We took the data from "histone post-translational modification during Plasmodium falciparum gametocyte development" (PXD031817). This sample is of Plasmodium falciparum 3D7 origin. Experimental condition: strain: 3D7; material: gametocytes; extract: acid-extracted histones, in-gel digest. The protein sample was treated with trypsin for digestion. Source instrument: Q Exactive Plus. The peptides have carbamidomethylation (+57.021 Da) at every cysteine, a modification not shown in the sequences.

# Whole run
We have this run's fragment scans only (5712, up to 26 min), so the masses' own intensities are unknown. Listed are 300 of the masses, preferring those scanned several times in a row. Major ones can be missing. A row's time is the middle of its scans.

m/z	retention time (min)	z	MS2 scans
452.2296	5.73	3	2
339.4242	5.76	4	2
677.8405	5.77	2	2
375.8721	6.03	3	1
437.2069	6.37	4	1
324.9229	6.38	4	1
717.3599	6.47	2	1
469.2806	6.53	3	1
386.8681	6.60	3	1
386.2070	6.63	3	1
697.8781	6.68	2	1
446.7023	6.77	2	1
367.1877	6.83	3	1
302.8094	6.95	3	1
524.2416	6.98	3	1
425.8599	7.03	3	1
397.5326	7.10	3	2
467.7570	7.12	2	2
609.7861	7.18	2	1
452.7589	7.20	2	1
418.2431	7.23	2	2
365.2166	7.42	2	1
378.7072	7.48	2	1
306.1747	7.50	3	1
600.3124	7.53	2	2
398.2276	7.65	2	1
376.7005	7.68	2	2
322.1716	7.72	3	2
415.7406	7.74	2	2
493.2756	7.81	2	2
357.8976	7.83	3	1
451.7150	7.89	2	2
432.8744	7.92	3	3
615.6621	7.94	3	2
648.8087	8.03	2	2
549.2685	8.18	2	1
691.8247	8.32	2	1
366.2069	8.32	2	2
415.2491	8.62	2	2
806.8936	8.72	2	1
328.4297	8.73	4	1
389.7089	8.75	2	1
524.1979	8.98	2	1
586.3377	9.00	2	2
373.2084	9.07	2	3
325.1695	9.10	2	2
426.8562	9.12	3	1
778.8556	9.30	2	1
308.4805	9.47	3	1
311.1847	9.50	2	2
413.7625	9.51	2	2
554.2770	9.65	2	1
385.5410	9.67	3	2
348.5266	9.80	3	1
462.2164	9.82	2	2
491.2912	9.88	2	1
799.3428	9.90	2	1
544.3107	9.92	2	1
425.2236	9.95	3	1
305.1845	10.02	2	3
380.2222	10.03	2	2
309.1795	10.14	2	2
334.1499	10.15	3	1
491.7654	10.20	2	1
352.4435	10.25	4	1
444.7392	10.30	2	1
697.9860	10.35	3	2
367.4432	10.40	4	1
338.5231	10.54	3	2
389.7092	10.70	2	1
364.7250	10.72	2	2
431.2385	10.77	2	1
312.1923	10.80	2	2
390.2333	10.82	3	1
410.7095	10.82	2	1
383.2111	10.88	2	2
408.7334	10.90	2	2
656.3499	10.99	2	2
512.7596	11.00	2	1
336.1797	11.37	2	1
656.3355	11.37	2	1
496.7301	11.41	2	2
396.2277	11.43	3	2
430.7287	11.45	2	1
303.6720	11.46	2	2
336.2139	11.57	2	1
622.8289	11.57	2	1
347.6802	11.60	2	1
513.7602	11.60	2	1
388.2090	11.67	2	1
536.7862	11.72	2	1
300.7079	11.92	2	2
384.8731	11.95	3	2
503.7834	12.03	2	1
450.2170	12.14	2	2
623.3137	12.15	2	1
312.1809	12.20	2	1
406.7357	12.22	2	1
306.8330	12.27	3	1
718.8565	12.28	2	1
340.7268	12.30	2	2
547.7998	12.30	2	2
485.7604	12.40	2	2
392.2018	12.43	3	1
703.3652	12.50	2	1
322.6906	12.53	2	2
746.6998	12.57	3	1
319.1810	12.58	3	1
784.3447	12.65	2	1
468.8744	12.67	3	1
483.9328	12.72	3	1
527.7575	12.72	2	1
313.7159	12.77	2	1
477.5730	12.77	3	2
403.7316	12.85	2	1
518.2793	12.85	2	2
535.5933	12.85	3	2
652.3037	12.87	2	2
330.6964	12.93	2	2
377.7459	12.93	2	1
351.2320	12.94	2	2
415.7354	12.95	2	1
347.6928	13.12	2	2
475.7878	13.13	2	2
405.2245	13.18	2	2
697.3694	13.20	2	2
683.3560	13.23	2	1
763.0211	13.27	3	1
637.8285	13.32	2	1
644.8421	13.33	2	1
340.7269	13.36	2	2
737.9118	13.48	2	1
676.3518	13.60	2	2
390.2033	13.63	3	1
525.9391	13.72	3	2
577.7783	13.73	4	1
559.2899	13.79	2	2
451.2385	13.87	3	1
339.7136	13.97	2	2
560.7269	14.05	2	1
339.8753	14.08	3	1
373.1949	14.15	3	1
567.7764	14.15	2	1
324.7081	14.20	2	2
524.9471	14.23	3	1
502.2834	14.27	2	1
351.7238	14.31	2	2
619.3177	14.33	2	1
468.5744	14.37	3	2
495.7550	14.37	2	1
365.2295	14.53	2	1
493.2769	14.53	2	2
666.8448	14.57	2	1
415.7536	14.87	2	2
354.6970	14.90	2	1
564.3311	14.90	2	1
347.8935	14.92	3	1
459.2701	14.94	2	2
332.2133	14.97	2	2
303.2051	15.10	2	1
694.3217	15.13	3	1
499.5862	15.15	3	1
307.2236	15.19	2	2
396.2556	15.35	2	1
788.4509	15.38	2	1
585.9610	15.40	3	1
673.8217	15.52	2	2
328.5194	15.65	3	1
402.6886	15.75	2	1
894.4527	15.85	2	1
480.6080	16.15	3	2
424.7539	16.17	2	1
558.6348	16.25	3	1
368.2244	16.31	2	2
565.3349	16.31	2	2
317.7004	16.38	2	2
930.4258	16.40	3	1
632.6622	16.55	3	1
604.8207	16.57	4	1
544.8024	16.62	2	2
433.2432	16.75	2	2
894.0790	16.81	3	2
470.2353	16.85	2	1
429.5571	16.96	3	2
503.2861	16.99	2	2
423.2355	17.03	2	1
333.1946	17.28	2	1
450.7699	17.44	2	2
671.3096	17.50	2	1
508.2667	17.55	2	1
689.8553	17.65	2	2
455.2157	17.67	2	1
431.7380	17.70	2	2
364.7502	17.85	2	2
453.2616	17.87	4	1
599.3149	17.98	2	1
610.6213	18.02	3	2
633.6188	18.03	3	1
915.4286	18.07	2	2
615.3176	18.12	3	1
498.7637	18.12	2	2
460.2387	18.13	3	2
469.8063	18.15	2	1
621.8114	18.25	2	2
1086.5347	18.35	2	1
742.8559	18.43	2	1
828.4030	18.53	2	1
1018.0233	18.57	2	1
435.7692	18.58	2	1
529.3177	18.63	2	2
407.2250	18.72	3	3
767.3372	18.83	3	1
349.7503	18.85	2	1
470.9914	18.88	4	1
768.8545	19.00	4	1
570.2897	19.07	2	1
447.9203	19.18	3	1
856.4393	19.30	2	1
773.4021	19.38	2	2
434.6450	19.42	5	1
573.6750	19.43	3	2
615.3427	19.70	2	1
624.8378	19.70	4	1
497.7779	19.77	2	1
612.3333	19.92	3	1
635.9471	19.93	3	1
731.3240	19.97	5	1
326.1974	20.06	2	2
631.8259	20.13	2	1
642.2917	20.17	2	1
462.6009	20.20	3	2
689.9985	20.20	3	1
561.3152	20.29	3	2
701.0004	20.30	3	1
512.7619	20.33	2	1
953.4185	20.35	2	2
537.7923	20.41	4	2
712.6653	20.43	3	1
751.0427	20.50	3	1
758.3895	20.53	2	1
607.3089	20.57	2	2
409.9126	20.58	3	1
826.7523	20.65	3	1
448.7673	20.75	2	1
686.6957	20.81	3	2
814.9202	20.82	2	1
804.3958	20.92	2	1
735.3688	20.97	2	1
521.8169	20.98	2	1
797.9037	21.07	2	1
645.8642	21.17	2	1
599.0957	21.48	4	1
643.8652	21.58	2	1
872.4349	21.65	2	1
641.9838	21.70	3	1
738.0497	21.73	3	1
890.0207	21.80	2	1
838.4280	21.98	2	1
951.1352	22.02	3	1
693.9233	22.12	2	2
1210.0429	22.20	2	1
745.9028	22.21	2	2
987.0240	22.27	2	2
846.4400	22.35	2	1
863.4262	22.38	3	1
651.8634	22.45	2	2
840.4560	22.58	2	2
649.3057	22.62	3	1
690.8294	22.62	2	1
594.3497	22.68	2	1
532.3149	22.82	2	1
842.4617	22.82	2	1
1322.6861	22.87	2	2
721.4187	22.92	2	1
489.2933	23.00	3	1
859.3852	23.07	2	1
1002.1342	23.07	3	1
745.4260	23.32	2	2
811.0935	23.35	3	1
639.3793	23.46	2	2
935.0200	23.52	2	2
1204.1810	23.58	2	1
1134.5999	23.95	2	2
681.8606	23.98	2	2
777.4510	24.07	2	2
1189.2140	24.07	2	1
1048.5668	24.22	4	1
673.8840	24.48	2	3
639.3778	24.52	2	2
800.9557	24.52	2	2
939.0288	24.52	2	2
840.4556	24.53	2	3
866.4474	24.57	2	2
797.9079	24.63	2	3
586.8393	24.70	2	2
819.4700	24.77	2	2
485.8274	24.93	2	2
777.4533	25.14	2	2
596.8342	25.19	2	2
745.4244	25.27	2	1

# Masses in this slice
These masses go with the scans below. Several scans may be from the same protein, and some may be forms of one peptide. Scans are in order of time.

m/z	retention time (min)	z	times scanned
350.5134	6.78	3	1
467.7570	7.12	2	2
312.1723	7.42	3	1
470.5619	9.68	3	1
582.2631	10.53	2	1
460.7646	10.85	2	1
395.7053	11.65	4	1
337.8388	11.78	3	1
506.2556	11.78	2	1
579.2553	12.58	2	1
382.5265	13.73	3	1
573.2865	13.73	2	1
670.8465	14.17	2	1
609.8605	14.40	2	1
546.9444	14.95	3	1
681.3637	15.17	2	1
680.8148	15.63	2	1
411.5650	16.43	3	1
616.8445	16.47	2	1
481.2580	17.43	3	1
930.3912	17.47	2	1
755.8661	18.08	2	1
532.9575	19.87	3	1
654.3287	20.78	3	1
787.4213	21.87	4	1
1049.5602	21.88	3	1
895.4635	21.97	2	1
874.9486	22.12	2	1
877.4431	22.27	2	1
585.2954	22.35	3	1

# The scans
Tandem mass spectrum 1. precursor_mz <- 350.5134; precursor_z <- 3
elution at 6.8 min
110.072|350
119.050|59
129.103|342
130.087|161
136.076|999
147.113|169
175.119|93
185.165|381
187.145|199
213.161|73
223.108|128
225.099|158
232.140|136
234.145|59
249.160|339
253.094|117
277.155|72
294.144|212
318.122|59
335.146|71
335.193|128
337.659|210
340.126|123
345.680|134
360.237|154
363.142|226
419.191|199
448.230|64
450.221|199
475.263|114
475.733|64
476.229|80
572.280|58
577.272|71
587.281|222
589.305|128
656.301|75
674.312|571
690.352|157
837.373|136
Ranked matches:
* VLYSHDTSK, probability 0.99
From: Transmembrane emp24 domain-containing protein, putative (PF3D7_0526900, A0A5K1K8K6)
Interpreted peaks:
* 136.076 = immonium Y
* 674.312 = y6
* 185.165 = a2
* 110.072 = immonium H
* 129.103 = y1-H2O
* 249.160 = internal-LY-CO
* 587.281 = y5
* 294.144 = y5^2
* 337.659 = y6^2
* 450.221 = y4
* 419.191 = y7^2
* 147.113 = y1
* 130.087 = y1-NH3
* 225.099 = internal-SH
* 837.373 = y7
* 335.193 = y3
* 340.126 = internal-SHD
* 253.094 = internal-HD
* 656.301 = y6-H2O
* 213.161 = b2
* 277.155 = internal-LY
* 475.733 = y8^2
* 234.145 = y2
Another precursor seems to contribute: QNHITITNDKGR (4+, m/z 349.94): y1 175.119, y2 232.140, y3 360.237, y4 475.263, y5 589.305, y6 690.352

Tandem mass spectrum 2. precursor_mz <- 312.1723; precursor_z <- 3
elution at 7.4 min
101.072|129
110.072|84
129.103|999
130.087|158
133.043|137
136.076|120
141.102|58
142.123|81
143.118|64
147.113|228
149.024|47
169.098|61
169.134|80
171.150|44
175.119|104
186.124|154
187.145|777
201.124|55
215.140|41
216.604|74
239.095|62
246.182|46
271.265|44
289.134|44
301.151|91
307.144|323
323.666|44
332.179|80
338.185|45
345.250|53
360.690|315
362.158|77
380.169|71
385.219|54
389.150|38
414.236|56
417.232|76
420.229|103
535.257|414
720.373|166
Ranked matches:
* TIGKDICK, probability 0.99
From: Gametocyte surface protein P230 (PFS230, P68874)
Interpreted peaks:
* 129.103 = y1-H2O
* 187.145 = a2
* 535.257 = y4
* 307.144 = y2
* 360.690 = y6^2
* 147.113 = y1
* 720.373 = y6
* 130.087 = y1-NH3
* 186.124 = internal-GK
* 133.043 = immonium C(cam)
* 420.229 = y3
* 301.151 = internal-GKD
* 332.179 = y5^2
* 417.232 = y7^2
* 414.236 = internal-IGKD
* 289.134 = y2-H2O
* 323.666 = y5-NH3^2
* 215.140 = b2
* 389.150 = internal-DIC

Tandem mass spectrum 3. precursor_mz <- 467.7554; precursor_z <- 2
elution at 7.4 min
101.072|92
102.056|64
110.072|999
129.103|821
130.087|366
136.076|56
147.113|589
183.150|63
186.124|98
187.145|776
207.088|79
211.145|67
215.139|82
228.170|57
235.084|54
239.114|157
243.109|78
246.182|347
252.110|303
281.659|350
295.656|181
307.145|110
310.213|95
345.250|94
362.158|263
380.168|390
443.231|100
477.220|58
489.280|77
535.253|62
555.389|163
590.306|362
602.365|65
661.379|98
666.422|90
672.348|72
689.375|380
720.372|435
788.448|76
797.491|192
Same neutral mass as scan 2, at another charge and at about the same time. Recurring here: that scan's b2, y1, y2, y4 and y6.
Ranked matches:
* TIGKDICK, probability 0.99
From: Gametocyte surface protein P230 (PFS230, P68874)
Interpreted peaks:
* 129.103 = y1-H2O
* 187.145 = a2
* 147.113 = y1
* 720.372 = y6
* 130.087 = y1-NH3
* 307.145 = y2
* 215.139 = b2
* 535.253 = y4
Another precursor seems to contribute: HNQPIVVK (2+, m/z 467.78): y2 246.182, b2 252.110, y3 345.250, b3 380.168, b4 477.220, y5 555.389, b5 590.306, b6 689.375, b7 788.448, y7 797.491

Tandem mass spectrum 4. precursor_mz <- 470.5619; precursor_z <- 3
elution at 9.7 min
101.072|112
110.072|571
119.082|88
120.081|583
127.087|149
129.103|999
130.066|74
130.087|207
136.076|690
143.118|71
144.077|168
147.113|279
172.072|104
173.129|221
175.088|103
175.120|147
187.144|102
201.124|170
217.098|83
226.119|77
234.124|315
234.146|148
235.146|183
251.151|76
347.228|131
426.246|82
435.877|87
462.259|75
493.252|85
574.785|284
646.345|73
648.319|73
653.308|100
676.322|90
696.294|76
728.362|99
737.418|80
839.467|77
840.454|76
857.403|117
Ranked matches:
* NFYKEHEDISK, probability 0.99
From: RNA helicase (PF3D7_1445900, Q8IL13)
Interpreted peaks:
* 129.103 = y1-H2O
* 136.076 = immonium Y
* 120.081 = immonium F
* 110.072 = immonium H
* 234.124 = a2
* 574.785 = y9^2
* 147.113 = y1
* 173.129 = internal-IS-CO
* 130.087 = y1-NH3
* 201.124 = internal-IS
* 234.146 = y2
* 347.228 = y3
* 857.403 = y7
* 728.362 = y6
* 493.252 = y8^2
* 462.259 = y4
* 648.319 = y10^2

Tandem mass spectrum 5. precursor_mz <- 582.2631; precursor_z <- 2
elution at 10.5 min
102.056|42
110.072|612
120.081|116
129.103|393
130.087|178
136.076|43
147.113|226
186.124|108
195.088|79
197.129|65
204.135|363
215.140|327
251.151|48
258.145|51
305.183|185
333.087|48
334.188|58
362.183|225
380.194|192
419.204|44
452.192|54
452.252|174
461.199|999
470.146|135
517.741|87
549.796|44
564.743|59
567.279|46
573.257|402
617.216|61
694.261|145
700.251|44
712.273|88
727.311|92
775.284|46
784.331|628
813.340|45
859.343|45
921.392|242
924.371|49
Ranked matches:
* EIHGCDFTGK, probability 0.99
From: Gametocyte surface protein P230 (PFS230, P68874)
Interpreted peaks:
* 461.199 = y8^2
* 784.331 = y7
* 110.072 = immonium H
* 573.257 = prec-H2O^2
* 129.103 = y1-H2O
* 204.135 = y2
* 215.140 = a2
* 921.392 = y8
* 147.113 = y1
* 362.183 = b3-H2O
* 380.194 = b3
* 305.183 = y3
* 130.087 = y1-NH3
* 452.252 = y4
* 694.261 = b6-H2O
* 470.146 = internal-HGCD
* 120.081 = immonium F
* 186.124 = y2-H2O
* 727.311 = y6
* 712.273 = b6
* 517.741 = y9^2
* 195.088 = internal-HG
* 452.192 = y8-H2O^2
* 333.087 = internal-GCD
* 251.151 = internal-IH
* 567.279 = y5
* 859.343 = b7
* 419.204 = b4-H2O
* 102.056 = a1

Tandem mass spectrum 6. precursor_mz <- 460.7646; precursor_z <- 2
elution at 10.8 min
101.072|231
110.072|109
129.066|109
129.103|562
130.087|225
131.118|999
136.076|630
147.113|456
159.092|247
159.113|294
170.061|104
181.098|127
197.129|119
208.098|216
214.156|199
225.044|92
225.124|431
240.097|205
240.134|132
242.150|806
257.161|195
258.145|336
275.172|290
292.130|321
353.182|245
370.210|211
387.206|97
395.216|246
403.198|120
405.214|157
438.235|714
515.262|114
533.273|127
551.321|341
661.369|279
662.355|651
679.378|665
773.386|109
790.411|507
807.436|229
Ranked matches:
* LQQIYQK, probability 0.99
From: Transmembrane emp24 domain-containing protein, putative (PF3D7_0526900, A0A5K1K8K6)
Interpreted peaks:
* 242.150 = b2
* 438.235 = y3
* 679.378 = y5
* 662.355 = y5-NH3
* 136.076 = immonium Y
* 129.103 = y1-H2O
* 790.411 = y6-NH3
* 147.113 = y1
* 225.124 = b2-NH3
* 551.321 = y4
* 258.145 = y2-NH3
* 292.130 = internal-YQ
* 275.172 = y2
* 353.182 = b3-NH3
* 101.072 = immonium Q
* 807.436 = y6
* 130.087 = y1-NH3
* 370.210 = b3
* 214.156 = a2
* 257.161 = y2-H2O
* 405.214 = internal-QIY
* 533.273 = internal-QQIY

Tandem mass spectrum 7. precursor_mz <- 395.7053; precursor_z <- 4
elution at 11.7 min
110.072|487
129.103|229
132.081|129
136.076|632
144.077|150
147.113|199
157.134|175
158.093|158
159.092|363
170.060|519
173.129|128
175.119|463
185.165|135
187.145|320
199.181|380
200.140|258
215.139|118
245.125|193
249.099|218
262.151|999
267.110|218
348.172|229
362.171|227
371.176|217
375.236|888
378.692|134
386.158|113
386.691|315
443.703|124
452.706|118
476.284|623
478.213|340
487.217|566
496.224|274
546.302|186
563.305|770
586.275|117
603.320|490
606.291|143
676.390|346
Ranked matches:
* EHHTVHYSITLSR, probability 0.99
From: Gametocyte surface protein P230 (PFS230, P68874)
Interpreted peaks:
* 262.151 = y2
* 375.236 = y3
* 136.076 = immonium Y
* 476.284 = y4
* 487.217 = b8-H2O^2
* 110.072 = immonium H
* 175.119 = y1
* 187.145 = internal-IT-CO
* 496.224 = b8^2
* 362.171 = b6-H2O^2
* 249.099 = b2-H2O
* 267.110 = b2
* 371.176 = b6^2
* 245.125 = y2-NH3
* 158.093 = y1-NH3
* 443.703 = b7-H2O^2
* 215.139 = internal-IT
* 452.706 = b7^2
* 586.275 = b5-H2O
* 386.158 = b3-H2O

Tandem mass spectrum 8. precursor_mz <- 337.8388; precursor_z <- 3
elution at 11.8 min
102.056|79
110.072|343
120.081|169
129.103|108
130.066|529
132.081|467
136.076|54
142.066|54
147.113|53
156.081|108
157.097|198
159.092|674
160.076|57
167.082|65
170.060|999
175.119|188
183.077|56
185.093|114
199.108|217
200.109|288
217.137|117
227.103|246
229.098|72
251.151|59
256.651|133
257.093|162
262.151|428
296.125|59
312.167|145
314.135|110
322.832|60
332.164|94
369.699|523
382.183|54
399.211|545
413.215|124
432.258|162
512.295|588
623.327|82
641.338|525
Ranked matches:
* WSPELHSR, probability 0.99
From: Glideosome associated protein with multiple membrane spans 2 (PF3D7_0423500, Q8IFN1)
Interpreted peaks:
* 159.092 = immonium W
* 512.295 = y4
* 399.211 = y3
* 641.338 = y5
* 369.699 = y6^2
* 262.151 = y2
* 110.072 = immonium H
* 200.109 = y3^2
* 227.103 = internal-PE
* 199.108 = internal-PE-CO
* 157.097 = internal-SP-CO
* 175.119 = y1
* 312.167 = y5-H2O^2
* 256.651 = y4^2
* 413.215 = y7^2
* 185.093 = internal-SP
* 314.135 = internal-SPE
* 332.164 = prec-NH3^3
* 623.327 = y5-H2O
* 102.056 = immonium E
* 167.082 = internal-SP-H2O
* 251.151 = internal-LH
* 296.125 = internal-SPE-H2O
* 382.183 = y3-NH3

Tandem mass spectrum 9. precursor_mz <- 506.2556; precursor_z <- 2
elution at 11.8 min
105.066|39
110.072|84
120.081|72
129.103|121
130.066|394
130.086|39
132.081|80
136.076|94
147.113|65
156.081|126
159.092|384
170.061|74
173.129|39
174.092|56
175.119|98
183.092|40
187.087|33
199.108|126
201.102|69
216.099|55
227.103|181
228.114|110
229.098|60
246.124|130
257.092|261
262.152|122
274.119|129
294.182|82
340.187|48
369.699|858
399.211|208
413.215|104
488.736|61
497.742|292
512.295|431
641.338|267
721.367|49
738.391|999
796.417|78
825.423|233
The same neutral mass as scan 8, at another charge and at about the same time. The peaks in common include that scan's y1, y2, y3, y4, y5, y6^2 and y7^2.
Ranked matches:
* WSPELHSR, probability 0.99
From: Glideosome associated protein with multiple membrane spans 2 (PF3D7_0423500, Q8IFN1)
Interpreted peaks:
* 738.391 = y6
* 369.699 = y6^2
* 512.295 = y4
* 159.092 = immonium W
* 497.742 = prec-NH3^2
* 641.338 = y5
* 825.423 = y7
* 399.211 = y3
* 227.103 = internal-PE
* 246.124 = a2
* 274.119 = b2
* 199.108 = internal-PE-CO
* 262.152 = y2
* 413.215 = y7^2
* 175.119 = y1
* 110.072 = immonium H
* 721.367 = y6-NH3
* 340.187 = internal-PEL

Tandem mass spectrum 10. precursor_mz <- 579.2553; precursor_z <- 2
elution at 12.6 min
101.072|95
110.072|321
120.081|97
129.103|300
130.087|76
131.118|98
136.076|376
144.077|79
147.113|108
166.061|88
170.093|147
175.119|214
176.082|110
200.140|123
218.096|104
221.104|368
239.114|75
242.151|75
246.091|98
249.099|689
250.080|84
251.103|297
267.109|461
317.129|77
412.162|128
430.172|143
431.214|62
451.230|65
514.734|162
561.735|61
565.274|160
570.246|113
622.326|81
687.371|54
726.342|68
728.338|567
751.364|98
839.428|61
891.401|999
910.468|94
Ranked matches:
* EHYYNFER, probability 0.99
From: Formate-nitrite transporter (PF3D7_0316600, O77389)
Interpreted peaks:
* 891.401 = y6
* 249.099 = b2-H2O
* 728.338 = y5
* 267.109 = b2
* 136.076 = immonium Y
* 110.072 = immonium H
* 175.119 = y1
* 514.734 = y7^2
* 565.274 = y4
* 430.172 = b3
* 412.162 = b3-H2O
* 570.246 = prec-H2O^2
* 120.081 = immonium F
* 239.114 = a2
* 451.230 = y3

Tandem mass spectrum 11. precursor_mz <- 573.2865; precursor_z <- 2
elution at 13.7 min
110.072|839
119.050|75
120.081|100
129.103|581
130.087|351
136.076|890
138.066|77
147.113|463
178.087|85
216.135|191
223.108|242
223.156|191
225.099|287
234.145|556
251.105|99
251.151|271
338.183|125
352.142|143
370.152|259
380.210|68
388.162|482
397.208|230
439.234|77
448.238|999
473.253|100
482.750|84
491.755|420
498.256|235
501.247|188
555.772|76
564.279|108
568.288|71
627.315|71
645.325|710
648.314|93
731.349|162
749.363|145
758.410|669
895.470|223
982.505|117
Ranked matches:
* YSHLFTYSK, probability 0.99
From: Gametocyte surface protein P230 (PFS230, P68874)
Interpreted peaks:
* 448.238 = y7^2
* 136.076 = immonium Y
* 110.072 = immonium H
* 645.325 = y5
* 758.410 = y6
* 129.103 = y1-H2O
* 234.145 = y2
* 388.162 = b3
* 147.113 = y1
* 491.755 = y8^2
* 130.087 = y1-NH3
* 225.099 = internal-SH
* 251.151 = internal-HL
* 370.152 = b3-H2O
* 223.108 = a2
* 498.256 = y4
* 397.208 = y3
* 895.470 = y7
* 223.156 = internal-HL-CO
* 216.135 = y2-H2O
* 501.247 = b4
* 731.349 = b6-H2O
* 749.363 = b6
* 338.183 = internal-SHL
* 982.505 = y8
* 564.279 = prec-H2O^2
* 473.253 = a4
* 120.081 = immonium F
* 251.105 = b2
* 648.314 = b5
* 482.750 = y8-H2O^2
* 439.234 = y7-H2O^2
* 627.315 = y5-H2O

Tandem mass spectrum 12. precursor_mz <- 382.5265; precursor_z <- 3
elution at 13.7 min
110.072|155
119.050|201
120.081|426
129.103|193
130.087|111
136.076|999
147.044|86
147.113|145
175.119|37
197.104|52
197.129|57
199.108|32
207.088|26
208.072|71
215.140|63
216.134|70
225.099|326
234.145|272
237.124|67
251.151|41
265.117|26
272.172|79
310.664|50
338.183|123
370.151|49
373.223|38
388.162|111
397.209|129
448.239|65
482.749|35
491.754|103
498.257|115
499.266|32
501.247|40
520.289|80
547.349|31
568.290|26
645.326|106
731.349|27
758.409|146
Same neutral mass as scan 11, in a different charge state and at about the same time. The peaks in common include scan 11's y1, y2, y3, y4, y5, y6, y7^2 and y8^2.
Ranked matches:
* YSHLFTYSK, probability 0.99
From: Gametocyte surface protein P230 (PFS230, P68874)
Interpreted peaks:
* 136.076 = immonium Y
* 120.081 = immonium F
* 225.099 = internal-SH
* 234.145 = y2
* 129.103 = y1-H2O
* 110.072 = immonium H
* 758.409 = y6
* 147.113 = y1
* 397.209 = y3
* 338.183 = internal-SHL
* 498.257 = y4
* 130.087 = y1-NH3
* 388.162 = b3
* 645.326 = y5
* 491.754 = y8^2
* 216.134 = y2-H2O
* 237.124 = internal-TY-CO
* 448.239 = y7^2
* 197.104 = internal-SH-CO
* 370.151 = b3-H2O
* 251.151 = internal-HL
* 501.247 = b4
* 482.749 = y8-H2O^2
* 499.266 = internal-HLFT
* 199.108 = y3^2
* 731.349 = b6-H2O
* 207.088 = internal-SH-H2O
* 265.117 = internal-TY

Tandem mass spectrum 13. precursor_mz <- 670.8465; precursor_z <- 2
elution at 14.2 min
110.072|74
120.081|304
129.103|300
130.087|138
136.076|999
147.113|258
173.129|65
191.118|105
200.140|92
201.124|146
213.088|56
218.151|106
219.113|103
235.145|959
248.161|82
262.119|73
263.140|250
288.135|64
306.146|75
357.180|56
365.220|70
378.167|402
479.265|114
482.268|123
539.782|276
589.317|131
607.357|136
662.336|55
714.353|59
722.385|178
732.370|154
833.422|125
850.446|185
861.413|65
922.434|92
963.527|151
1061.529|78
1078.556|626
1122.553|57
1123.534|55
Ranked matches:
* YVDLQDKNFAK, probability 0.99
From: Gametocyte surface protein P230 (PFS230, P68874)
Interpreted peaks:
* 136.076 = immonium Y
* 235.145 = a2
* 1078.556 = y9
* 378.167 = b3
* 120.081 = immonium F
* 129.103 = y1-H2O
* 539.782 = y9^2
* 147.113 = y1
* 263.140 = b2
* 850.446 = y7
* 722.385 = y6
* 963.527 = y8
* 201.124 = y2-NH3
* 130.087 = y1-NH3
* 607.357 = y5
* 589.317 = y10^2
* 833.422 = y7-NH3
* 482.268 = y8^2
* 479.265 = y4
* 218.151 = y2
* 191.118 = internal-FA-CO
* 219.113 = internal-FA
* 200.140 = y2-H2O
* 1061.529 = y9-NH3
* 262.119 = internal-NF
* 365.220 = y3
* 357.180 = internal-DLQ
* 662.336 = prec-NH3^2

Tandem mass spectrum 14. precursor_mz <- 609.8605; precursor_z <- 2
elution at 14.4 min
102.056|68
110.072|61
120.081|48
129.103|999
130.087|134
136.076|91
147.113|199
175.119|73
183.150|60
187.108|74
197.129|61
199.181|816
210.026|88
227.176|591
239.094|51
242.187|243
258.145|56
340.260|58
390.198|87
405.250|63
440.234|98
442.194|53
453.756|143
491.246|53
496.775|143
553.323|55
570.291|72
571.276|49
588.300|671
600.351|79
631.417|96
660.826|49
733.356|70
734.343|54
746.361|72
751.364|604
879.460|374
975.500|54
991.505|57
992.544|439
Ranked matches:
* LIIKYPTNEK, probability 0.99
From: Gametocyte surface protein P230 (PFS230, P68874)
Interpreted peaks:
* 129.103 = y1-H2O
* 199.181 = a2
* 588.300 = y5
* 751.364 = y6
* 227.176 = b2
* 992.544 = y8
* 879.460 = y7
* 242.187 = internal-IK
* 147.113 = y1
* 496.775 = y8^2
* 130.087 = y1-NH3
* 440.234 = y7^2
* 631.417 = b5
* 136.076 = immonium Y
* 390.198 = y3
* 570.291 = y5-H2O
* 733.356 = y6-H2O
* 102.056 = immonium E
* 405.250 = internal-IKY
* 340.260 = b3
* 258.145 = y2-H2O
* 553.323 = y9^2
* 734.343 = y6-NH3
* 442.194 = internal-PTNE
* 491.246 = y4
* 571.276 = y5-NH3

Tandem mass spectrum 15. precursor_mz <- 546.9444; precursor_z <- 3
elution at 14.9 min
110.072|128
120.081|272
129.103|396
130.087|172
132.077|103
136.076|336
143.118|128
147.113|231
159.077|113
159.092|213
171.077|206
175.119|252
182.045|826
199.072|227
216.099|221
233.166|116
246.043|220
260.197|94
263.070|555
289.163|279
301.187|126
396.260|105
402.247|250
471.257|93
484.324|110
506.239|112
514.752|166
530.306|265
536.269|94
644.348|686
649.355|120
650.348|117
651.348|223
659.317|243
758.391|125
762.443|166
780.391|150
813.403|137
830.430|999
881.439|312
Ranked matches:
* KNVEMGVTENNYIK, probability 0.99
From: Glideosome associated protein with multiple membrane spans 2 (PF3D7_0423500, Q8IFN1)
Interpreted peaks:
* 129.103 = y1-H2O
* 136.076 = immonium Y
* 881.439 = y7
* 659.317 = b6
* 147.113 = y1
* 651.348 = y5
* 130.087 = y1-NH3
* 780.391 = y6
* 758.391 = b7
* 260.197 = y2
* 471.257 = b4

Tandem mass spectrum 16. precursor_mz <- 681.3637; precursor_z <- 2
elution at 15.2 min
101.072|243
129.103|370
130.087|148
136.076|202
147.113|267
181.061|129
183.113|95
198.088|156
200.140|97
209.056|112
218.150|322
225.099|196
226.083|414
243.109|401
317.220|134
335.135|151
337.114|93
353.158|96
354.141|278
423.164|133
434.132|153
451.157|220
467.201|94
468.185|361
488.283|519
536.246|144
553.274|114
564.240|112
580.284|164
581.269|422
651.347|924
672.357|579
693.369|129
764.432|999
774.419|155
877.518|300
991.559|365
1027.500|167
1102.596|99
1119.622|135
Ranked matches:
* QNQNIIYGNVAK, probability 0.99
From: Gametocyte surface protein P230 (PFS230, P68874)
Interpreted peaks:
* 764.432 = y7
* 651.347 = y6
* 672.357 = prec-H2O^2
* 488.283 = y5
* 581.269 = b5-NH3
* 226.083 = b2-NH3
* 243.109 = b2
* 129.103 = y1-H2O
* 991.559 = y9
* 468.185 = b4-NH3
* 218.150 = y2
* 877.518 = y8
* 354.141 = b3-NH3
* 147.113 = y1
* 101.072 = a1
* 136.076 = immonium Y
* 225.099 = b2-H2O
* 1027.500 = b9-H2O
* 580.284 = b5-H2O
* 335.135 = internal-YGN
* 130.087 = y1-NH3
* 1119.622 = y10
* 317.220 = y3
* 693.369 = b6-H2O
* 1102.596 = y10-NH3
* 200.140 = y2-H2O
* 353.158 = b3-H2O
* 467.201 = b4-H2O

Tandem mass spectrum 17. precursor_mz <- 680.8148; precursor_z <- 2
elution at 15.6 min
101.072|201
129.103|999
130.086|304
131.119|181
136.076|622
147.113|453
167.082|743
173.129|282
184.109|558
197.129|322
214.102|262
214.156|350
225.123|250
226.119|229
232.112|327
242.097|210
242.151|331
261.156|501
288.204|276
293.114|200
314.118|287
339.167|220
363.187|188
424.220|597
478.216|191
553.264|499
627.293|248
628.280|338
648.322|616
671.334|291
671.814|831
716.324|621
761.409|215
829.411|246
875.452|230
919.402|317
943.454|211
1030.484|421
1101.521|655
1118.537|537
Ranked matches:
* QMASNLYEYNK, probability 0.99
From: Transmembrane emp24 domain-containing protein, putative (PF3D7_0526900, A0A5K1K8K6)
Interpreted peaks:
* 129.103 = y1-H2O
* 671.814 = prec-H2O^2
* 1101.521 = y9
* 136.076 = immonium Y
* 716.324 = y5
* 424.220 = y3
* 261.156 = y2
* 553.264 = y4
* 147.113 = y1
* 1030.484 = y8
* 628.280 = b6-NH3
* 232.112 = a2
* 919.402 = b8-H2O
* 130.086 = y1-NH3
* 314.118 = b3-NH3
* 627.293 = b6-H2O
* 829.411 = y6
* 943.454 = y7
* 242.097 = b2-H2O
* 101.072 = a1
* 293.114 = internal-YE
Another precursor seems to contribute: QLNENIGIDSEK (2+, m/z 680.34): b2 242.151, y3 363.187, y4 478.216, y6 648.322, y7 761.409, y8 875.452, y10 1118.537

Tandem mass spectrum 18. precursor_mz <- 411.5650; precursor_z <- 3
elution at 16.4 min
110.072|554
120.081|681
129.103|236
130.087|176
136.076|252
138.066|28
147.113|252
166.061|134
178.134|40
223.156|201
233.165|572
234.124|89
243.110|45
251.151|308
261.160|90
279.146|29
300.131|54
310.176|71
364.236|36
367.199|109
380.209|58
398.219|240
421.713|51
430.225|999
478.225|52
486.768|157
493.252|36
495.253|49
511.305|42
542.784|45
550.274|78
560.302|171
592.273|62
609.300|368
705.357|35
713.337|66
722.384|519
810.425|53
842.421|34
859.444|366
Ranked matches:
* IFIHINQGYK, probability 0.99
From: Gametocyte surface protein P230 (PFS230, P68874)
Interpreted peaks:
* 430.225 = y7^2
* 120.081 = immonium F
* 233.165 = a2
* 110.072 = immonium H
* 722.384 = y6
* 609.300 = y5
* 859.444 = y7
* 251.151 = internal-IH
* 147.113 = y1
* 136.076 = immonium Y
* 398.219 = internal-FIH
* 129.103 = y1-H2O
* 223.156 = internal-IH-CO
* 130.087 = y1-NH3
* 560.302 = y9^2
* 486.768 = y8^2
* 367.199 = y3
* 261.160 = b2
* 310.176 = y2
* 592.273 = y5-NH3
* 300.131 = internal-NQG
* 478.225 = y4-NH3
* 421.713 = y7-NH3^2
* 495.253 = y4
* 243.110 = internal-NQ
* 511.305 = b4
* 364.236 = internal-IHI
* 493.252 = internal-HINQ
* 705.357 = y6-NH3
* 842.421 = y7-NH3

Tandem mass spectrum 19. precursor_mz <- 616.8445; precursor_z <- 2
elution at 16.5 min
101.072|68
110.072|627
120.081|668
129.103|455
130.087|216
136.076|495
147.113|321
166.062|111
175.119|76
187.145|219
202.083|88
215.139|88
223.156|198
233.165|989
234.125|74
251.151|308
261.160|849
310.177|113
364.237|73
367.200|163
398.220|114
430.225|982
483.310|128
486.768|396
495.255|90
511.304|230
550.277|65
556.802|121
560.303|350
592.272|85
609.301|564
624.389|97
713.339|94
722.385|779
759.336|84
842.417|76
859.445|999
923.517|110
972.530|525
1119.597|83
The same neutral mass as scan 18, in a different charge state and at about the same time. Shared peaks include that scan's y3, y4, y5, y6, y7, y7^2, y8^2 and y9^2.
Ranked matches:
* IFIHINQGYK, probability 0.99
From: Gametocyte surface protein P230 (PFS230, P68874)
Interpreted peaks:
* 859.445 = y7
* 233.165 = a2
* 430.225 = y7^2
* 261.160 = b2
* 722.385 = y6
* 120.081 = immonium F
* 110.072 = immonium H
* 609.301 = y5
* 972.530 = y8
* 136.076 = immonium Y
* 129.103 = y1-H2O
* 486.768 = y8^2
* 560.303 = y9^2
* 147.113 = y1
* 251.151 = internal-IH
* 511.304 = b4
* 130.087 = y1-NH3
* 223.156 = internal-IH-CO
* 367.200 = y3
* 483.310 = a4
* 398.220 = internal-FIH
* 310.177 = y2
* 923.517 = b8
* 624.389 = b5
* 495.255 = y4
* 592.272 = y5-NH3
* 1119.597 = y9
* 842.417 = y7-NH3
* 364.237 = internal-IHI
* 101.072 = immonium Q

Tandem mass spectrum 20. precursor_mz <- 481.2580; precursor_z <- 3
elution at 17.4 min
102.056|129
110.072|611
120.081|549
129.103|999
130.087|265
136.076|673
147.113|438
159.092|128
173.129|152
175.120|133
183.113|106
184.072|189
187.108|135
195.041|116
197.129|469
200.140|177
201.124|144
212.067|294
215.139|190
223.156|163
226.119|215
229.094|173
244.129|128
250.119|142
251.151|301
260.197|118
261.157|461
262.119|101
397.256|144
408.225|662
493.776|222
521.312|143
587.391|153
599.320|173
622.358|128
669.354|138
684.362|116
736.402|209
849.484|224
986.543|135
Ranked matches:
* NNNIHINTIFNK, probability 0.99
From: Uncharacterized protein (PF3D7_1013300, Q8IJR2)
Interpreted peaks:
* 129.103 = y1-H2O
* 408.225 = y3
* 110.072 = immonium H
* 120.081 = immonium F
* 197.129 = internal-TI-H2O
* 261.157 = y2
* 147.113 = y1
* 251.151 = internal-IH
* 212.067 = b2-NH3
* 130.087 = y1-NH3
* 849.484 = y7
* 493.776 = y8^2
* 736.402 = y6
* 215.139 = internal-TI
* 229.094 = b2
* 223.156 = internal-IH-CO
* 521.312 = y4
* 986.543 = y8
* 622.358 = y5
* 244.129 = y2-NH3
* 262.119 = internal-FN

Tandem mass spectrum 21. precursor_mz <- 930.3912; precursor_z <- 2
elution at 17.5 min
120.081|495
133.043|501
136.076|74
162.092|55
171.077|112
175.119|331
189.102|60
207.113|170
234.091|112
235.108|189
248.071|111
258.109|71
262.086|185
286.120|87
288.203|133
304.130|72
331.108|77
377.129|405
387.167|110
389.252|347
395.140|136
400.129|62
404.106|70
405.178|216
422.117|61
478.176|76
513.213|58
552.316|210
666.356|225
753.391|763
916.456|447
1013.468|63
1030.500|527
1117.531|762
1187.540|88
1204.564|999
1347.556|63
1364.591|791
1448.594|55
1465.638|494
Ranked matches:
* FSCTCSSNYSNYTIR, probability 0.99
From: Gametocyte surface protein P230 (PFS230, P68874)
Interpreted peaks:
* 1204.564 = y10
* 1364.591 = y11
* 753.391 = y6
* 1117.531 = y9
* 1030.500 = y8
* 133.043 = immonium C(cam)
* 120.081 = immonium F
* 1465.638 = y12
* 916.456 = y7
* 377.129 = b3-H2O
* 389.252 = y3
* 175.119 = y1
* 666.356 = y5
* 552.316 = y4
* 235.108 = b2
* 262.086 = internal-CT
* 207.113 = a2
* 395.140 = b3
* 288.203 = y2
* 234.091 = internal-CT-CO
* 248.071 = internal-SC
* 1187.540 = y10-NH3
* 478.176 = b4-H2O
* 136.076 = immonium Y
* 404.106 = internal-CTC-H2O
* 1013.468 = y8-NH3
* 1347.556 = y11-NH3
* 422.117 = internal-CTC

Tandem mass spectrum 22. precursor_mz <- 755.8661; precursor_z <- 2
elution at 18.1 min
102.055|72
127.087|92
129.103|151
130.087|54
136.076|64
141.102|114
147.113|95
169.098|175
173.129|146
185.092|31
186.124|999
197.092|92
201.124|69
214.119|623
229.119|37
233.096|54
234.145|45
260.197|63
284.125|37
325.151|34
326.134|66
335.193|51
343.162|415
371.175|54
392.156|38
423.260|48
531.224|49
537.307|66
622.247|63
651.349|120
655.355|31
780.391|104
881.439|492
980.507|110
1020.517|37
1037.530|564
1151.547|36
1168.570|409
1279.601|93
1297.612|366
Relative to scan 15, the neutral mass is about 128.09 Da lighter. Recurring here: scan 15's y1, y2, y5, y6 and y7. Moved by the same mass: that scan's b4 to 343.162 (b3 here), b6 to 531.224 (b5 here).
Ranked matches:
* NVEMGVTENNYIK, probability 0.99
From: Glideosome associated protein with multiple membrane spans 2 (PF3D7_0423500, Q8IFN1)
Interpreted peaks:
* 186.124 = a2
* 214.119 = b2
* 1037.530 = y9
* 881.439 = y7
* 343.162 = b3
* 1168.570 = y10
* 1297.612 = y11
* 129.103 = y1-H2O
* 173.129 = internal-VT-CO
* 651.349 = y5
* 980.507 = y8
* 780.391 = y6
* 147.113 = y1
* 1279.601 = y11-H2O
* 197.092 = b2-NH3
* 102.055 = immonium E
* 201.124 = internal-VT
* 326.134 = b3-NH3
* 537.307 = y4
* 136.076 = immonium Y
* 260.197 = y2
* 130.087 = y1-NH3
* 531.224 = b5
* 423.260 = y3
* 392.156 = internal-NNY
* 229.119 = internal-VE
* 1151.547 = y10-NH3
* 325.151 = b3-H2O

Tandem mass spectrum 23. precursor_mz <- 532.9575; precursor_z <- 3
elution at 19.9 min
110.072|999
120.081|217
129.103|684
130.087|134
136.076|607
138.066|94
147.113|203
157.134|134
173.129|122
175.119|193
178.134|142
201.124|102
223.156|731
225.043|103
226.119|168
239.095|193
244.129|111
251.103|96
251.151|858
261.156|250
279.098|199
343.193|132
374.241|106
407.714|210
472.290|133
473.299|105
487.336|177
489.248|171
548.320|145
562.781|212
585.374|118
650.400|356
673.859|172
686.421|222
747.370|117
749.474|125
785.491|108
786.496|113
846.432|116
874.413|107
Ranked matches:
* HLPSLHEYFVLNK, probability 0.99
From: Uncharacterized protein (PF3D7_1013300, Q8IJR2)
Interpreted peaks:
* 110.072 = immonium H
* 251.151 = b2
* 223.156 = a2
* 129.103 = y1-H2O
* 136.076 = immonium Y
* 261.156 = y2
* 120.081 = immonium F
* 562.781 = b9^2
* 407.714 = b7^2
* 147.113 = y1
* 673.859 = y11^2
* 489.248 = b8^2
* 548.320 = b5
* 130.087 = y1-NH3
* 343.193 = b6^2
* 173.129 = internal-SL-CO
* 244.129 = y2-NH3
* 374.241 = y3
* 201.124 = internal-SL

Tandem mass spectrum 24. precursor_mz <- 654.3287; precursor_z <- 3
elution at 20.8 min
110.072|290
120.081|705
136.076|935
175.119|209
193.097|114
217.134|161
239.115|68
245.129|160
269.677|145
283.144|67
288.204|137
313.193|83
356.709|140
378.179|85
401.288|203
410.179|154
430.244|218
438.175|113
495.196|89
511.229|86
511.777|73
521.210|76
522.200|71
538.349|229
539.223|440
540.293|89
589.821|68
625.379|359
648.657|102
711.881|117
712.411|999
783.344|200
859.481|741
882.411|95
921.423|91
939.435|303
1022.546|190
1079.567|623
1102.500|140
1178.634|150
Ranked matches:
* GENHTPFVGYFSSHLLR, probability 0.99
From: Glideosome associated protein with multiple membrane spans 2 (PF3D7_0423500, Q8IFN1)
Interpreted peaks:
* 712.411 = y6
* 136.076 = immonium Y
* 859.481 = y7
* 120.081 = immonium F
* 1079.567 = y9
* 539.223 = b5
* 625.379 = y5
* 939.435 = b9
* 110.072 = immonium H
* 538.349 = y4
* 430.244 = y7^2
* 175.119 = y1
* 401.288 = y3
* 783.344 = b7
* 1022.546 = y8
* 217.134 = internal-PF-CO
* 245.129 = internal-PF
* 410.179 = a4
* 1178.634 = y10
* 269.677 = y4^2
* 356.709 = y6^2
* 1102.500 = b10
* 288.204 = y2
* 711.881 = y12^2
* 438.175 = b4
* 648.657 = prec-NH3^3
* 882.411 = b8
* 921.423 = b9-H2O
* 511.229 = a5
* 313.193 = y5^2
* 521.210 = b5-H2O
* 511.777 = y8^2
* 522.200 = b5-NH3
* 239.115 = internal-HT
* 589.821 = y10^2

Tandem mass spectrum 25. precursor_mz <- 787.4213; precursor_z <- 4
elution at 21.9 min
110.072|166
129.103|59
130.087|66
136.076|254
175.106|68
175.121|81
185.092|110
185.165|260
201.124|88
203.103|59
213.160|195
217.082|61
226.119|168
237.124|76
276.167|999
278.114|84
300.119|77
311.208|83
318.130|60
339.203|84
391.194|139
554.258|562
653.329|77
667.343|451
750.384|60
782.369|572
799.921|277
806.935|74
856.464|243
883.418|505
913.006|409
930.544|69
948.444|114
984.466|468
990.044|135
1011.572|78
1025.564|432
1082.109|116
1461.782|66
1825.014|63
Ranked matches:
* VLYNYNKPINIEHILPGAITTDIYDTR, probability 0.99
From: Gametocyte surface protein P230 (PFS230, P68874)
Interpreted peaks:
* 276.167 = y2
* 782.369 = y6
* 554.258 = y4
* 883.418 = y7
* 984.466 = y8
* 667.343 = y5
* 1025.564 = b18^2
* 913.006 = b15^2
* 799.921 = b13^2
* 185.165 = a2
* 136.076 = immonium Y
* 856.464 = b14^2
* 213.160 = b2
* 226.119 = internal-PGA
* 110.072 = immonium H
* 391.194 = y3
* 990.044 = b17^2
* 1082.109 = b19^2
* 185.092 = internal-TT-H2O
* 278.114 = internal-YN
* 339.203 = internal-LPGA
* 175.121 = y1
* 653.329 = b5
* 300.119 = internal-TTD-H2O
* 175.106 = internal-TT-CO
* 1461.782 = b12
* 1825.014 = b15
* 217.082 = internal-TD
* 318.130 = internal-TTD
* 203.103 = internal-TT

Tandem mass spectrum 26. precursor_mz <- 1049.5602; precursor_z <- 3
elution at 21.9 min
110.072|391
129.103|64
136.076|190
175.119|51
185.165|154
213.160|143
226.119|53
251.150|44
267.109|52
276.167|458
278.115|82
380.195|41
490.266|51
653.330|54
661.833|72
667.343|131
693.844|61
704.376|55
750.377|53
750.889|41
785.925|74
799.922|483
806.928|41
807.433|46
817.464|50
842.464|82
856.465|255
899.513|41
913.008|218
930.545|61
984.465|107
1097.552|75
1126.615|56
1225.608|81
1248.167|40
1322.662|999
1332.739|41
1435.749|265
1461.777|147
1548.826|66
The same neutral mass as scan 25, at another charge and at about the same time. The peaks in common include that scan's b12, b13^2, b14^2, b15^2, y1, y2, y5 and y8.
Ranked matches:
* VLYNYNKPINIEHILPGAITTDIYDTR, probability 0.99
From: Gametocyte surface protein P230 (PFS230, P68874)
Interpreted peaks:
* 1322.662 = y12
* 799.922 = b13^2
* 276.167 = y2
* 110.072 = immonium H
* 1435.749 = y13
* 856.465 = b14^2
* 913.008 = b15^2
* 136.076 = immonium Y
* 185.165 = a2
* 1461.777 = b12
* 213.160 = b2
* 667.343 = y5
* 984.465 = y8
* 278.115 = internal-YN
* 1225.608 = y11
* 1097.552 = y9
* 661.833 = y12^2
* 1548.826 = y14
* 704.376 = internal-PINIEH
* 653.330 = b5
* 226.119 = internal-PGA
* 267.109 = internal-EH
* 490.266 = b4
* 175.119 = y1
* 251.150 = internal-HI
* 380.195 = internal-IEH
* 1332.739 = b11

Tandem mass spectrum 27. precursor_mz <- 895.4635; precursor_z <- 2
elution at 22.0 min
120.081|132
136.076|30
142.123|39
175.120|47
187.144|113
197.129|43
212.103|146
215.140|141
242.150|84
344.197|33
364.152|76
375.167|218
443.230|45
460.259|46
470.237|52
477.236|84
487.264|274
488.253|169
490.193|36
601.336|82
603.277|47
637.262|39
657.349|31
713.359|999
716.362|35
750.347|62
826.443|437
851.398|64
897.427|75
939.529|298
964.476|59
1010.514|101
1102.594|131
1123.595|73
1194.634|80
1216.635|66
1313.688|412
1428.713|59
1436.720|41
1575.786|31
Ranked matches:
* ITFDPNYIIPEPQSR, probability 0.99
From: Gametocyte surface protein P230 (PFS230, P68874)
Interpreted peaks:
* 713.359 = y6
* 826.443 = y7
* 1313.688 = y11
* 939.529 = y8
* 487.264 = y4
* 375.167 = internal-PNY
* 488.253 = internal-PNYI
* 212.103 = internal-PN
* 215.140 = b2
* 120.081 = immonium F
* 1102.594 = y9
* 187.144 = a2
* 477.236 = b4
* 601.336 = internal-PNYII
* 364.152 = internal-TFD
* 1216.635 = y10
* 851.398 = b7
* 964.476 = b8
* 1428.713 = y12
* 470.237 = y4-NH3
* 175.120 = y1
* 197.129 = b2-H2O
* 490.193 = internal-DPNY
* 344.197 = b3-H2O
* 657.349 = y11^2
* 1575.786 = y13
* 136.076 = immonium Y

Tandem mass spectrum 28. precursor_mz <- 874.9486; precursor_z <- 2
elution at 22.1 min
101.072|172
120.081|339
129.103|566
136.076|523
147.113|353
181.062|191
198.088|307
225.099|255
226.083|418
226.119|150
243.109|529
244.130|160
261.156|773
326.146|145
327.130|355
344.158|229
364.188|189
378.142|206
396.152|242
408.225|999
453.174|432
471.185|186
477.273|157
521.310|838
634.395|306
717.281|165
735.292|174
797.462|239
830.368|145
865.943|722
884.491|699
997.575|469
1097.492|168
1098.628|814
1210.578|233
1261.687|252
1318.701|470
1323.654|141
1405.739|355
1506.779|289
Ranked matches:
* QNTSGYTLSYIIFNK, probability 0.99
From: Gametocyte surface protein P230 (PFS230, P68874)
Interpreted peaks:
* 408.225 = y3
* 521.310 = y4
* 1098.628 = y9
* 261.156 = y2
* 865.943 = prec-H2O^2
* 884.491 = y7
* 129.103 = y1-H2O
* 243.109 = b2
* 136.076 = immonium Y
* 1318.701 = y11
* 997.575 = y8
* 226.083 = b2-NH3
* 327.130 = b3-NH3
* 1405.739 = y12
* 147.113 = y1
* 120.081 = immonium F
* 634.395 = y5
* 1506.779 = y13
* 225.099 = b2-H2O
* 1261.687 = y10
* 797.462 = y6
* 1210.578 = b11-H2O
* 344.158 = b3
* 364.188 = internal-LSY
* 471.185 = b5-NH3
* 735.292 = b7-NH3
* 101.072 = a1
* 1097.492 = b10-H2O
* 244.130 = y2-NH3
* 477.273 = internal-LSYI
* 326.146 = b3-H2O
* 1323.654 = b12-H2O

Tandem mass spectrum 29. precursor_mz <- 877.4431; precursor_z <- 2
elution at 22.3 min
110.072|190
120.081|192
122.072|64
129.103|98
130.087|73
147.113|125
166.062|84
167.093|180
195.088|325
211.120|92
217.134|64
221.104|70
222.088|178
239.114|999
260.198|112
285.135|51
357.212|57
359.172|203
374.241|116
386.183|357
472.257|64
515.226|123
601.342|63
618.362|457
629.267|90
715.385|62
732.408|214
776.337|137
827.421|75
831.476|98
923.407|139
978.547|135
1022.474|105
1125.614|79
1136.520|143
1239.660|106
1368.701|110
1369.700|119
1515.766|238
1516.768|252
Ranked matches:
* THFENFFVNPFNLK, probability 0.99
From: Gametocyte surface protein P230 (PFS230, P68874)
Interpreted peaks:
* 239.114 = b2
* 618.362 = y5
* 386.183 = b3
* 1516.768 = y12 M+1
* 1515.766 = y12
* 732.408 = y6
* 359.172 = internal-NPF
* 120.081 = immonium F
* 110.072 = immonium H
* 1136.520 = b9
* 923.407 = b7
* 776.337 = b6
* 978.547 = y8
* 147.113 = y1
* 515.226 = b4
* 1369.700 = y11 M+1
* 374.241 = y3
* 260.198 = y2
* 1368.701 = y11
* 1239.660 = y10
* 1022.474 = b8
* 129.103 = y1-H2O
* 831.476 = y7
* 211.120 = a2
* 629.267 = b5
* 1125.614 = y9
* 130.087 = y1-NH3
* 221.104 = b2-H2O
* 472.257 = internal-PFNL
* 601.342 = y5-NH3
* 715.385 = y6-NH3
* 357.212 = y3-NH3
* 285.135 = internal-HF

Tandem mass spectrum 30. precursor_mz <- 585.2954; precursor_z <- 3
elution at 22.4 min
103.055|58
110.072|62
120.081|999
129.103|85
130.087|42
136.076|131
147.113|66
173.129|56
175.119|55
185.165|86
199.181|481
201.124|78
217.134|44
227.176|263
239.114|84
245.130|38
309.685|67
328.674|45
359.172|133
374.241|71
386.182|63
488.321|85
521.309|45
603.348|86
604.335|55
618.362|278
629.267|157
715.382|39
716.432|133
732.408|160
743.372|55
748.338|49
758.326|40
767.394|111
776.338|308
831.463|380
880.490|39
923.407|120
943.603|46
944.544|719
Same neutral mass as scan 29, in a different charge state and at about the same time. Shared peaks include scan 29's b3, b5, b6, b7, y1, y3, y5 and y6.
Ranked matches:
* THFENFFVNPFNLK, probability 0.99
From: Gametocyte surface protein P230 (PFS230, P68874)
Interpreted peaks:
* 120.081 = immonium F
* 776.338 = b6
* 618.362 = y5
* 732.408 = y6
* 629.267 = b5
* 359.172 = internal-NPF
* 923.407 = b7
* 129.103 = y1-H2O
* 239.114 = b2
* 374.241 = y3
* 309.685 = y5^2
* 147.113 = y1
* 386.182 = b3
* 110.072 = immonium H
* 748.338 = a6
* 521.309 = y4
* 217.134 = internal-PF-CO
* 130.087 = y1-NH3
* 758.326 = b6-H2O
* 715.382 = y6-NH3
* 245.130 = internal-PF

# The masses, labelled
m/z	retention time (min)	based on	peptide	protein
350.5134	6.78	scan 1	VLYSHDTSK	Transmembrane emp24 domain-containing protein, putative (A0A5K1K8K6)
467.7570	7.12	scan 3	TIGKDICK	PFS230
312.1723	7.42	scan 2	TIGKDICK	PFS230
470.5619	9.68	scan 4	NFYKEHEDISK	RNA helicase (Q8IL13)
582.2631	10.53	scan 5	EIHGCDFTGK	PFS230
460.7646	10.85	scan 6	LQQIYQK	Transmembrane emp24 domain-containing protein, putative (A0A5K1K8K6)
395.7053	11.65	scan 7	EHHTVHYSITLSR	PFS230
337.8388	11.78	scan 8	WSPELHSR	Glideosome associated protein with multiple membrane spans 2 (Q8IFN1)
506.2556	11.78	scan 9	WSPELHSR	Glideosome associated protein with multiple membrane spans 2 (Q8IFN1)
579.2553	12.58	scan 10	EHYYNFER	PF3D7_0316600
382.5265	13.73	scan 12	YSHLFTYSK	PFS230
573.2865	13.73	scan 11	YSHLFTYSK	PFS230
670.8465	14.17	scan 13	YVDLQDKNFAK	PFS230
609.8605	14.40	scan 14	LIIKYPTNEK	PFS230
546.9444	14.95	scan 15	KNVEMGVTENNYIK	Glideosome associated protein with multiple membrane spans 2 (Q8IFN1)
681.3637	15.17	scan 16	QNQNIIYGNVAK	PFS230
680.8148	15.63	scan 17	QMASNLYEYNK	Transmembrane emp24 domain-containing protein, putative (A0A5K1K8K6)
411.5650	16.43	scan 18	IFIHINQGYK	PFS230
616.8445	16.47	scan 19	IFIHINQGYK	PFS230
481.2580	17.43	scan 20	NNNIHINTIFNK	Uncharacterized protein (Q8IJR2)
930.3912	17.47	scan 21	FSCTCSSNYSNYTIR	PFS230
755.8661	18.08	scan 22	NVEMGVTENNYIK	Glideosome associated protein with multiple membrane spans 2 (Q8IFN1)
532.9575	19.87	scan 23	HLPSLHEYFVLNK	Uncharacterized protein (Q8IJR2)
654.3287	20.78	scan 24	GENHTPFVGYFSSHLLR	Glideosome associated protein with multiple membrane spans 2 (Q8IFN1)
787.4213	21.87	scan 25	VLYNYNKPINIEHILPGAITTDIYDTR	PFS230
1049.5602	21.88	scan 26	VLYNYNKPINIEHILPGAITTDIYDTR	PFS230
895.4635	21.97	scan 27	ITFDPNYIIPEPQSR	PFS230
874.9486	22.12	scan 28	QNTSGYTLSYIIFNK	PFS230
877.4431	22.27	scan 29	THFENFFVNPFNLK	PFS230
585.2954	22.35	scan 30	THFENFFVNPFNLK	PFS230

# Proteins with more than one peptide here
- Scans 1, 6 and 17: 3 peptides of Transmembrane emp24 domain-containing protein, putative (PF3D7_0526900, A0A5K1K8K6). These scans cover residues 75-83 and 159-176 of its 214 residues.
- Scans 2, 3, 5, 7, 11, 12, 13, 14, 16, 18, 19, 21, 25, 26, 27, 28, 29 and 30: 13 peptides of Gametocyte surface protein P230 (PFS230, P68874). These scans cover residues 2829-2836, 2859-2871, 2875-2898, 2901-2927, 2960-3000, 3065-3079, 3086-3115 and 3120-3130 of its 3135 residues.
- Scans 8, 9, 15, 22 and 24: 4 peptides of Glideosome associated protein with multiple membrane spans 2 (PF3D7_0423500, Q8IFN1). These scans cover residues 37-53, 266-273 and 355-368 of its 372 residues.
- Scans 20 and 23: 2 peptides of Uncharacterized protein (PF3D7_1013300, Q8IJR2). These scans cover residues 260-271 and 420-432 of its 628 residues.